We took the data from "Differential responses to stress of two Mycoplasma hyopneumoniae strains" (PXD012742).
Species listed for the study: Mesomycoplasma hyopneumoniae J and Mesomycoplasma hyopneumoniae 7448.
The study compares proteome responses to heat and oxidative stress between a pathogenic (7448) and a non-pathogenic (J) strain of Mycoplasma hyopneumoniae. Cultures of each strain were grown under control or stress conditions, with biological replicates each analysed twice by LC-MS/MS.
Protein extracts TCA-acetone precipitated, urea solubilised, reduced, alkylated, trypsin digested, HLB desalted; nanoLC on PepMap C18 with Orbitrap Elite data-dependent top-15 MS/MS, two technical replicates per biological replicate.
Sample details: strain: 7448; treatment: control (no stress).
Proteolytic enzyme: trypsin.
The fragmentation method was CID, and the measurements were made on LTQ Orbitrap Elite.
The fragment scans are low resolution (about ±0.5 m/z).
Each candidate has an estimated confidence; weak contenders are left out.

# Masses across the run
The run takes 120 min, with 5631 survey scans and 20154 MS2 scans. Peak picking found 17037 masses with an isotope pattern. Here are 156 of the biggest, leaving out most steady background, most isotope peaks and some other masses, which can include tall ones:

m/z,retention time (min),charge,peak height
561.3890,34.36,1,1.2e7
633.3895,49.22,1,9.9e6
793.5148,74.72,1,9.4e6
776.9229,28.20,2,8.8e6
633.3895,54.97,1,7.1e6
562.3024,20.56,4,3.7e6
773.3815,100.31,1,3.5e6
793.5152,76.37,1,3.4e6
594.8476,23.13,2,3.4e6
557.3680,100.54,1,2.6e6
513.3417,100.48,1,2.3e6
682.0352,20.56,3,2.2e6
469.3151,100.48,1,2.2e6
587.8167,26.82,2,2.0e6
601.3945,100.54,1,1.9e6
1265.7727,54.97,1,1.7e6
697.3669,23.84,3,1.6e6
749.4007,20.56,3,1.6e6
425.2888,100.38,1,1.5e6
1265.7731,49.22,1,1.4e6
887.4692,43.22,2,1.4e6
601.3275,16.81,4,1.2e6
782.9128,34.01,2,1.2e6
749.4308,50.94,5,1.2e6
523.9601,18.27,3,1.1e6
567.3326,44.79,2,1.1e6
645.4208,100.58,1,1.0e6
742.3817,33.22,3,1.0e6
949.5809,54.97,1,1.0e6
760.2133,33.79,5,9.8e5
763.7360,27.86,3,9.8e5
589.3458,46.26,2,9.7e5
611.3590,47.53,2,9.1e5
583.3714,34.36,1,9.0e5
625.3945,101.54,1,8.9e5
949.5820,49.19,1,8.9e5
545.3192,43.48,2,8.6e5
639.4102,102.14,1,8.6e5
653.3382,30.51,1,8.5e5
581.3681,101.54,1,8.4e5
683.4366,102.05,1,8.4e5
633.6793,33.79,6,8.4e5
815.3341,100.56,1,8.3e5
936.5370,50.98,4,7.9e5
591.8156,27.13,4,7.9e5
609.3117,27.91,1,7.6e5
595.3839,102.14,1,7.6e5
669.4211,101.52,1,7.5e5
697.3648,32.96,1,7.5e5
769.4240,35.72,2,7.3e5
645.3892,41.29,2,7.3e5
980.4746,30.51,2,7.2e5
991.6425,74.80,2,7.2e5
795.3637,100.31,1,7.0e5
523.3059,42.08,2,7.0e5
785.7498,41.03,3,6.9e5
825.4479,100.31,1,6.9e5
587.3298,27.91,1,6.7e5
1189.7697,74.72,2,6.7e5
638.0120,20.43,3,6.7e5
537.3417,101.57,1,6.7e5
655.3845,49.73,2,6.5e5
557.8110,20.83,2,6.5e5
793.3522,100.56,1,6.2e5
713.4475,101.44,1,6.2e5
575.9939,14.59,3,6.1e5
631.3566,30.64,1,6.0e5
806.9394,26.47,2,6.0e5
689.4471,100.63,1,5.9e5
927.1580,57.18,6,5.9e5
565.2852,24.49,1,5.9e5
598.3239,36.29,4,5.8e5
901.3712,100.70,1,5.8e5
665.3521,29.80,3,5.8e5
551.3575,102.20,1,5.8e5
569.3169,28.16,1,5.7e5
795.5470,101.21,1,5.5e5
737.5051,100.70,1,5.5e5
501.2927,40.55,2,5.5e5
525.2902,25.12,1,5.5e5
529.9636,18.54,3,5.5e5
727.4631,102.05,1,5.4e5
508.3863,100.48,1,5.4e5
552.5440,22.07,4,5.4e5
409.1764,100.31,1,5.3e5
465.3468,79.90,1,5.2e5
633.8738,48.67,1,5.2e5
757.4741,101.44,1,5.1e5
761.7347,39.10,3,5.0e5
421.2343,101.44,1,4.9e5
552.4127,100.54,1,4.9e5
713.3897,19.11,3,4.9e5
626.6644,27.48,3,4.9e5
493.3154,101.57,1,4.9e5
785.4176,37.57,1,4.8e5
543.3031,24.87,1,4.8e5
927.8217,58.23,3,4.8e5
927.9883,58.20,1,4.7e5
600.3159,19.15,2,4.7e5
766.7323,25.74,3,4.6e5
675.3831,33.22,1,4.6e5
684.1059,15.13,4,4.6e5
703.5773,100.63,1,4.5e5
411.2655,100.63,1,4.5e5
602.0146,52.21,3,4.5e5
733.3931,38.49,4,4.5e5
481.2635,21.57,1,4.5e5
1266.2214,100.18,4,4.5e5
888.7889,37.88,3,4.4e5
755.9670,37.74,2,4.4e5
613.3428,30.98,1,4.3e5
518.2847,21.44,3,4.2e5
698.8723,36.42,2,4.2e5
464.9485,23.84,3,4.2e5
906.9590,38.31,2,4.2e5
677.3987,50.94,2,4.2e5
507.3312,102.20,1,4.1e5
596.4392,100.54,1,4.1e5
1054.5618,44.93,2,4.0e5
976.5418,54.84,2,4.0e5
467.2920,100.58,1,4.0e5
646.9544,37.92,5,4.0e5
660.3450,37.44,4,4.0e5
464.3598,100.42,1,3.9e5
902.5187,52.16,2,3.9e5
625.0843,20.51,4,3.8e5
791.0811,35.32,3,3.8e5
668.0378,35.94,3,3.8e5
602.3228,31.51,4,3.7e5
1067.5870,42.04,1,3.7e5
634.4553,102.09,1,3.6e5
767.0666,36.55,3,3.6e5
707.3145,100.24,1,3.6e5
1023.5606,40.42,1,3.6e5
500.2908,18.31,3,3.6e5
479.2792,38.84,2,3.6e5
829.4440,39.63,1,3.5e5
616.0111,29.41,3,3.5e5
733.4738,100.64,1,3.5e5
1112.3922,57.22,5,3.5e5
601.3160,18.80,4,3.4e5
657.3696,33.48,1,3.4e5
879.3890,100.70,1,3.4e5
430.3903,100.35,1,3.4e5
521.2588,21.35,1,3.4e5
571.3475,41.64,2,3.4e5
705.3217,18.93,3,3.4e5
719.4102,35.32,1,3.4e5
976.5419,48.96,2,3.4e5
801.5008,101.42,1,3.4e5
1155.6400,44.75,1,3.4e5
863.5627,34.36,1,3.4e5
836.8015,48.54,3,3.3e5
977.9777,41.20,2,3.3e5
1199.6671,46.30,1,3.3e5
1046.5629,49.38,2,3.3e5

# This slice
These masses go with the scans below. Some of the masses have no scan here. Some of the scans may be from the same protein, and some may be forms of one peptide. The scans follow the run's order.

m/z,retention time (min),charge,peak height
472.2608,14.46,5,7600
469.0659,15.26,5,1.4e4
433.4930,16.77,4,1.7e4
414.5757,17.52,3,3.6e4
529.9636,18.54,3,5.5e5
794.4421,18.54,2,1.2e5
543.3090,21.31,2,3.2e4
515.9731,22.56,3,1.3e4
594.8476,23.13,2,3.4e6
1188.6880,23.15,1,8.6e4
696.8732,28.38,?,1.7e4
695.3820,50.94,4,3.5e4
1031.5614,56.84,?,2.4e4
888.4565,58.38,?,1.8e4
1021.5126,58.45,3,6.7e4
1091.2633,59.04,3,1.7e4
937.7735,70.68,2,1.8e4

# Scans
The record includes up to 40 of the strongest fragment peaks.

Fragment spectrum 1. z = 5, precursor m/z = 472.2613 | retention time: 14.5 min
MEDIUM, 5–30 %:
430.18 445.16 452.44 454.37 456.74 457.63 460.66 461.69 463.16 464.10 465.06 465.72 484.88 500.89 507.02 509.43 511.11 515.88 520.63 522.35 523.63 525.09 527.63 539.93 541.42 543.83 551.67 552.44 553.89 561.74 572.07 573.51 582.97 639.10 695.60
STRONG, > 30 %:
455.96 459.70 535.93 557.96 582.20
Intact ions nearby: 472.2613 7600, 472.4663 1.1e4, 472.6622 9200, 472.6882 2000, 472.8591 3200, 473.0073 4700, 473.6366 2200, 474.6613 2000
Identified fragments: {"582.20": "y9^2", "639.10": "y10^2 +L", "695.60": "y11^2 +I", "535.93": "y13^3 +SQ", "541.42": "b9^2"}
First choice: M[Oxidation]INKHISQILYNRDQIKAR
Conf.: good

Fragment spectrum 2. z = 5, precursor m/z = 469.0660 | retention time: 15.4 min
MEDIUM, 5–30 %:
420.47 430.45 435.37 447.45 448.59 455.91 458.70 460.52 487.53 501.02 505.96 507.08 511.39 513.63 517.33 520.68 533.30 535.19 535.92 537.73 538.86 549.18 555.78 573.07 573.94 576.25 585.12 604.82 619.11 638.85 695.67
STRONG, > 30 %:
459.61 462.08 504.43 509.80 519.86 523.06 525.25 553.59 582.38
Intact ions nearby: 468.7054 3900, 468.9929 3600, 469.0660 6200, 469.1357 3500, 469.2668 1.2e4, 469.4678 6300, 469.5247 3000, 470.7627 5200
Compared with scan 1, the neutral mass is about 15.98 Da lighter. Recurring here: that scan's y9^2, y10^2 and y11^2. Shifted by that mass, divided by the ion's charge: that scan's b9^2 to 533.30.
Identified fragments: {"582.38": "y9^2", "638.85": "y10^2 +L", "695.67": "y11^2 +I", "533.30": "b9^2"}
First choice: MINKHISQILYNRDQIKAR
Conf.: good

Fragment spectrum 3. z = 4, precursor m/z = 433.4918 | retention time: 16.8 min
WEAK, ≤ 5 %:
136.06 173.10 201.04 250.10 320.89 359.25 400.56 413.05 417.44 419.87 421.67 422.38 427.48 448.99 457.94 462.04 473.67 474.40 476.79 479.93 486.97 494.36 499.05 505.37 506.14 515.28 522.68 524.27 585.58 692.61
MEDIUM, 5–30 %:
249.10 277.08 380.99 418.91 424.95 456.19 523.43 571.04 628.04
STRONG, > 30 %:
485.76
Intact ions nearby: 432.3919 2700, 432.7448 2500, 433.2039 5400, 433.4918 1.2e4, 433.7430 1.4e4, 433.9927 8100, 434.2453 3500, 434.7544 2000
Identified fragments: {"571.04": "y10^2", "380.99": "y10^3", "628.04": "y11^2 +N", "418.91": "y11^3", "462.04": "y12^3 +E", "485.76": "y13^3 +A", "523.43": "y14^3 +L", "277.08": "b2 +YL", "249.10": "a2"}
First choice: YLAENPEDAKKIIAR
Conf.: good

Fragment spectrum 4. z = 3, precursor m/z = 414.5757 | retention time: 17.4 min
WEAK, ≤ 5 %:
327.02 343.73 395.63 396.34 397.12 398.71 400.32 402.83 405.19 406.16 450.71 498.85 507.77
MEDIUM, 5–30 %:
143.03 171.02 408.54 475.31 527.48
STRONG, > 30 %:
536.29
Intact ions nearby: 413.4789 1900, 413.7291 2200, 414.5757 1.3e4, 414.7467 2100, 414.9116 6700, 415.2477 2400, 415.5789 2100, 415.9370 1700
Identified fragments: {"343.73": "y6^2", "450.71": "y8^2 +TL", "507.77": "y9^2 +N", "536.29": "y10^2 +G", "171.02": "b2 +GL", "527.48": "y10-H2O^2", "143.03": "a2"}
First choice: GLGNTLGNALRR
Conf.: good

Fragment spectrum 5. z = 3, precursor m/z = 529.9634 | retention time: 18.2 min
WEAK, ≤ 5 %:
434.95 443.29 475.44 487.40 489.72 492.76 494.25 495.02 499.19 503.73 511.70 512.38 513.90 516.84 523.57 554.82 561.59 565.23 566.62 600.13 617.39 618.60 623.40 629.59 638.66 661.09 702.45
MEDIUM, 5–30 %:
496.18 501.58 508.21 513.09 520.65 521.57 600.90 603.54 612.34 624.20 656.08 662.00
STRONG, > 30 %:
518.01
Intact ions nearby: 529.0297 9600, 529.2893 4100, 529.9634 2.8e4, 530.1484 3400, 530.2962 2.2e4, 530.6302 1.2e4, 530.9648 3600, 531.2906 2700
Identified fragments: {"603.54": "y5", "702.45": "y6 +V"}
First choice: EGGRTVGAGTVTEIIK
Conf.: good

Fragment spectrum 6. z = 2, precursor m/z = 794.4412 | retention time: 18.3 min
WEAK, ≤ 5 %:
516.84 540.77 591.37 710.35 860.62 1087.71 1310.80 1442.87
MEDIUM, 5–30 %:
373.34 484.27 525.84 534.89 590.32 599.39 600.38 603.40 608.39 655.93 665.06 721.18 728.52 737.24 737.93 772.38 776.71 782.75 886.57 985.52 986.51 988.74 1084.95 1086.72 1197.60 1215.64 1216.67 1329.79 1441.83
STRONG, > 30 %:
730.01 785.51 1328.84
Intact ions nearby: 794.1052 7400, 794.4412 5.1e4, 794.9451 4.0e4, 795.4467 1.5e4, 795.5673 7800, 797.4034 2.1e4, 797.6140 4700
Identified fragments: {"373.34": "y3 +IIK", "603.40": "y5 +TE", "860.62": "y8 +GTV", "988.74": "y10 +GA", "730.01": "y15^2", "728.52": "b8", "886.57": "b10 +GT", "985.52": "b11 +V", "1086.72": "b12 +T", "1215.64": "b13 +E", "608.39": "b13^2", "1328.84": "b14 +I", "1441.83": "b15 +I", "710.35": "b8-H2O", "1197.60": "b13-H2O", "599.39": "b13-H2O^2", "1310.80": "b14-H2O", "655.93": "b14-H2O^2", "986.51": "b11 iso1", "1216.67": "b13 iso1", "1329.79": "b14 iso1", "1442.87": "b15 iso1"}
First choice: EGGRTVGAGTVTEIIK
Conf.: firm

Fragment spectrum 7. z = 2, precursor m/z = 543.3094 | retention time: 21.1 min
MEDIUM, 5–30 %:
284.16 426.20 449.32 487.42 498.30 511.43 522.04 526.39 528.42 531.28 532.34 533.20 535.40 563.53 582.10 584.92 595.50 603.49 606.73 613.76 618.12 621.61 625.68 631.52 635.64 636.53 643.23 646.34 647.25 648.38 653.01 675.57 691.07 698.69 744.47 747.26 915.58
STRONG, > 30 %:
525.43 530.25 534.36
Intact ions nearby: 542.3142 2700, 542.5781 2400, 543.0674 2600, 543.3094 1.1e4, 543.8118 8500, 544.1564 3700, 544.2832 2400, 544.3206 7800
Identified fragments: {"530.25": "y5", "643.23": "y6 +L", "744.47": "y7 +T", "915.58": "y9 +GN", "426.20": "b5-NH3", "595.50": "b7-H2O", "528.42": "a6", "534.36": "parent-H2O^2", "531.28": "y5 iso1"}
First choice: GLGNTLGNALR
Conf.: firm

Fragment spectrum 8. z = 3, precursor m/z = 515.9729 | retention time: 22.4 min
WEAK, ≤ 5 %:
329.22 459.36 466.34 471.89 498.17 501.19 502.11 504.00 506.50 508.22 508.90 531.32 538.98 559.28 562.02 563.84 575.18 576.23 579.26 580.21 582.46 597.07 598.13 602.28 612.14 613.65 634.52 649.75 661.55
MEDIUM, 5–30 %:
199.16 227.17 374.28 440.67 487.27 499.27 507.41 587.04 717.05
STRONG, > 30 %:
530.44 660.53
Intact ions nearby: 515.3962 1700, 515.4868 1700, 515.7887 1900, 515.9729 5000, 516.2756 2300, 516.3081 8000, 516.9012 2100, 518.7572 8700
Identified fragments: {"466.34": "y10^2", "530.44": "y12^2 +GA", "587.04": "y13^2 +I", "660.53": "y14^2 +F", "717.05": "y15^2 +L", "227.17": "b2 +IL", "374.28": "b3 +F", "199.16": "a2"}
First choice: ILFIGAPGSGKGTISK
Conf.: good

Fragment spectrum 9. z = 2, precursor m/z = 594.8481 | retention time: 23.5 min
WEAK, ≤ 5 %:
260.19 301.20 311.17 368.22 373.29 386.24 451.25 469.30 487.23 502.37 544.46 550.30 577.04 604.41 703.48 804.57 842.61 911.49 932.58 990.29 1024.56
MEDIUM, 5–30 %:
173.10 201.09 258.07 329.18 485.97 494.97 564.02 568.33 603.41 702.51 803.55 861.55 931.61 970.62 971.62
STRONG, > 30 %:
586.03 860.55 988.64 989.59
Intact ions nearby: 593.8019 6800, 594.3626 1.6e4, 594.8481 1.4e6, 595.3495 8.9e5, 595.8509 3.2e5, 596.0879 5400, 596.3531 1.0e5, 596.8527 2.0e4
Against scan 6, this peptide measures about 399.19 Da lighter. Recurring here: that scan's y3, y5, y8 and y10. Moved by the same mass: that scan's b8 to 329.18 (b4 here), b10 to 487.23 (b6 here).
Identified fragments: {"260.19": "y2 +IK", "373.29": "y3 +I", "502.37": "y4 +E", "603.41": "y5 +T", "702.51": "y6 +V", "803.55": "y7 +T", "860.55": "y8 +G", "931.61": "y9 +A", "988.64": "y10 +G", "494.97": "y10^2", "544.46": "y11^2 +V", "201.09": "b2 +TV", "258.07": "b3 +G", "329.18": "b4 +A", "386.24": "b5 +G", "487.23": "b6 +T", "842.61": "y8-H2O", "970.62": "y10-H2O", "485.97": "y10-H2O^2", "311.17": "b4-H2O", "368.22": "b5-H2O", "469.30": "b6-H2O", "568.33": "b7-H2O", "911.49": "b10-H2O", "1024.56": "b11-H2O", "173.10": "a2", "301.20": "a4", "586.03": "parent-H2O^2", "604.41": "y5 iso1", "703.48": "y6 iso1", "804.57": "y7 iso1", "861.55": "y8 iso1", "932.58": "y9 iso1", "989.59": "y10 iso1"}
First choice: TVGAGTVTEIIK
Conf.: firm

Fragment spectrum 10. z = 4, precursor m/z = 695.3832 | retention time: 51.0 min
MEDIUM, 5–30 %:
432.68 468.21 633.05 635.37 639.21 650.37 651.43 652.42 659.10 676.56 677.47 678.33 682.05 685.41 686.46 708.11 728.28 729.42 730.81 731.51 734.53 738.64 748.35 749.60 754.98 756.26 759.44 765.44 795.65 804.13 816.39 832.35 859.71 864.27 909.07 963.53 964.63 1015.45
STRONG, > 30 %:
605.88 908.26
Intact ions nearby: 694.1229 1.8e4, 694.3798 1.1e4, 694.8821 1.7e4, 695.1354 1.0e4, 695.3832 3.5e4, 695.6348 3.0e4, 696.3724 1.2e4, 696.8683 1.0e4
Identified fragments: {"832.35": "y7", "730.81": "y13^2", "795.65": "y14^2 +E", "859.71": "y15^2 +Q", "908.26": "y16^2 +P", "605.88": "y16^3", "1015.45": "y18^2 +DV", "650.37": "b6", "749.60": "b7 +V", "864.27": "b8 +D", "432.68": "b8^2", "963.53": "b9 +V", "759.44": "b14-H2O^2", "964.63": "b9 iso1"}
First choice: MKSFGVVDVPQEAFLAILKTNVNEK isolated at M+1
Conf.: fair

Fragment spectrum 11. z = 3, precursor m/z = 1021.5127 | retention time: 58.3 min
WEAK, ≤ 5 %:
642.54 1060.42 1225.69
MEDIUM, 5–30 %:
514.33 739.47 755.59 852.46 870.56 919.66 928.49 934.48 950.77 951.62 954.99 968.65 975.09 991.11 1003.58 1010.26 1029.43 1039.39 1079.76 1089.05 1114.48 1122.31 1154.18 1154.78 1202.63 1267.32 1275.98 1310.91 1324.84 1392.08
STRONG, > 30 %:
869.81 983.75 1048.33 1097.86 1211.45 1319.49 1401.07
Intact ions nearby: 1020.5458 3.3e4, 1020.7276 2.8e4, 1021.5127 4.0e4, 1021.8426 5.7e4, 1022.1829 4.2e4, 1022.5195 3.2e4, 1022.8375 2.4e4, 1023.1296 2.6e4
Identified fragments: {"514.33": "y4", "755.59": "y6 +IK", "919.66": "y15^2", "983.75": "y16^2 +Q", "1048.33": "y17^2 +E", "1097.86": "y18^2 +V", "1154.18": "y19^2 +L", "1275.98": "y21^2 +EN", "1319.49": "y22^2 +S", "1401.07": "y23^2 +Y", "934.48": "y23^3", "968.65": "b8", "1225.69": "b10 +EQ", "1324.84": "b11 +V", "1039.39": "y17-H2O^2", "1392.08": "y23-H2O^2", "928.49": "y23-H2O^3", "852.46": "b7-NH3", "950.77": "b8-H2O", "951.62": "b8-NH3", "1079.76": "b9-H2O", "869.81": "b7 or y14^2", "1211.45": "y20^2 or b20^2"}
First choice: VYYSENLVEQVNEFETSFEIKPLER
Conf.: firm

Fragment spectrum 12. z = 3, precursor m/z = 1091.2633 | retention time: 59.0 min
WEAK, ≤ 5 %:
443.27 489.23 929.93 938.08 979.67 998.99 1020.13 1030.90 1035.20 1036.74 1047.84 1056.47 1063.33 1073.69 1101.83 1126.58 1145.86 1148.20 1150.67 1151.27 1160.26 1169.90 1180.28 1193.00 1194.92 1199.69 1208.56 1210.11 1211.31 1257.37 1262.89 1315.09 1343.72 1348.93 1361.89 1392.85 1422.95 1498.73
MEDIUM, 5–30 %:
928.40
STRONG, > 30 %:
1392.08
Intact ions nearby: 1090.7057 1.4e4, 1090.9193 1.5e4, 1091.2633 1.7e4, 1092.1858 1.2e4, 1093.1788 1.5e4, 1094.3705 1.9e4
Identified fragments: {"1150.67": "y21^2", "1257.37": "y23^2 +NV", "1343.72": "y25^2 +GD", "1392.08": "y26^2 +P", "928.40": "y26^3", "489.23": "b4", "1199.69": "b11", "1498.73": "y14-H2O"}
First choice: EM[Oxidation]VIPGDNVDLTVELIAPIAVEQGTKFSIR isolated at M+1
Conf.: tentative
Runners-up: EM[Oxidation]VIPGDN[Deamidated]VDLTVELIAPIAVEQGTKFSIR - speculative
Either deamidation, or the instrument picked a heavier isotope.

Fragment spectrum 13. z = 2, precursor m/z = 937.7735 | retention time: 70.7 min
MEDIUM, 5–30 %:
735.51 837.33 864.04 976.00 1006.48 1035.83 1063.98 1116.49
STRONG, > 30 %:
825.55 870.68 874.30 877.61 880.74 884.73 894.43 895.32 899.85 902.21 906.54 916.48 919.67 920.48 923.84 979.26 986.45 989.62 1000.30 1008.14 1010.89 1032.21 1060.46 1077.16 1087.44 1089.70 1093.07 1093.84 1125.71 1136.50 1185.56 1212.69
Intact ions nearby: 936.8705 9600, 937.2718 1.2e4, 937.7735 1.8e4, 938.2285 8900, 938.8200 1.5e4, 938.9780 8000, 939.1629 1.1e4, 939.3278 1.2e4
Identified fragments: no ion series assigned
First choice: unassigned

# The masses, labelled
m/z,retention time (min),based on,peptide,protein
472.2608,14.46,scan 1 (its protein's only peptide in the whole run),M[Oxidation]INKHISQILYNRDQIKAR,hpt (rests on one peptide)
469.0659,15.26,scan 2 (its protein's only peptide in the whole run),MINKHISQILYNRDQIKAR,hpt (rests on one peptide)
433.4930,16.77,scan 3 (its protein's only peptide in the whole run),YLAENPEDAKKIIAR,gyrB (rests on one peptide)
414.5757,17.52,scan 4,GLGNTLGNALRR,rpoA
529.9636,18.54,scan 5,EGGRTVGAGTVTEIIK,tuf
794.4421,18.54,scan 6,EGGRTVGAGTVTEIIK,tuf
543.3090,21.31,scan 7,GLGNTLGNALR,rpoA
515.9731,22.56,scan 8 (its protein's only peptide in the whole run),ILFIGAPGSGKGTISK,adk (rests on one peptide)
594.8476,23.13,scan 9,TVGAGTVTEIIK,tuf
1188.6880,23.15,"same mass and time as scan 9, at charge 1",TVGAGTVTEIIK,tuf
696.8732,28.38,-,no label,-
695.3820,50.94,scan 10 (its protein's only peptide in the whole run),MKSFGVVDVPQEAFLAILKTNVNEK isolated at M+1 (uncertain),"lepA, if the peptide is right (rests on one peptide)"
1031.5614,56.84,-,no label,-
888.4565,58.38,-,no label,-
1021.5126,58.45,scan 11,VYYSENLVEQVNEFETSFEIKPLER,rpoA
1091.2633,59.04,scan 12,EM[Oxidation]VIPGDNVDLTVELIAPIAVEQGTKFSIR isolated at M+1 (only a guess),"tuf, if the peptide is right"
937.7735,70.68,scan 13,no label,-

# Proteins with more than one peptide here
- Scans 4, 7 and 11: 3 peptides of DNA-directed RNA polymerase subunit alpha (rpoA, Q4A8J7). These scans cover residues 7-43 of its 332 residues.
- Scans 5, 6 and 9: 2 peptides of Elongation factor Tu (tuf, Q4A7K0). These scans cover residues 387-402 of its 402 residues. Scan 12 may belong here too.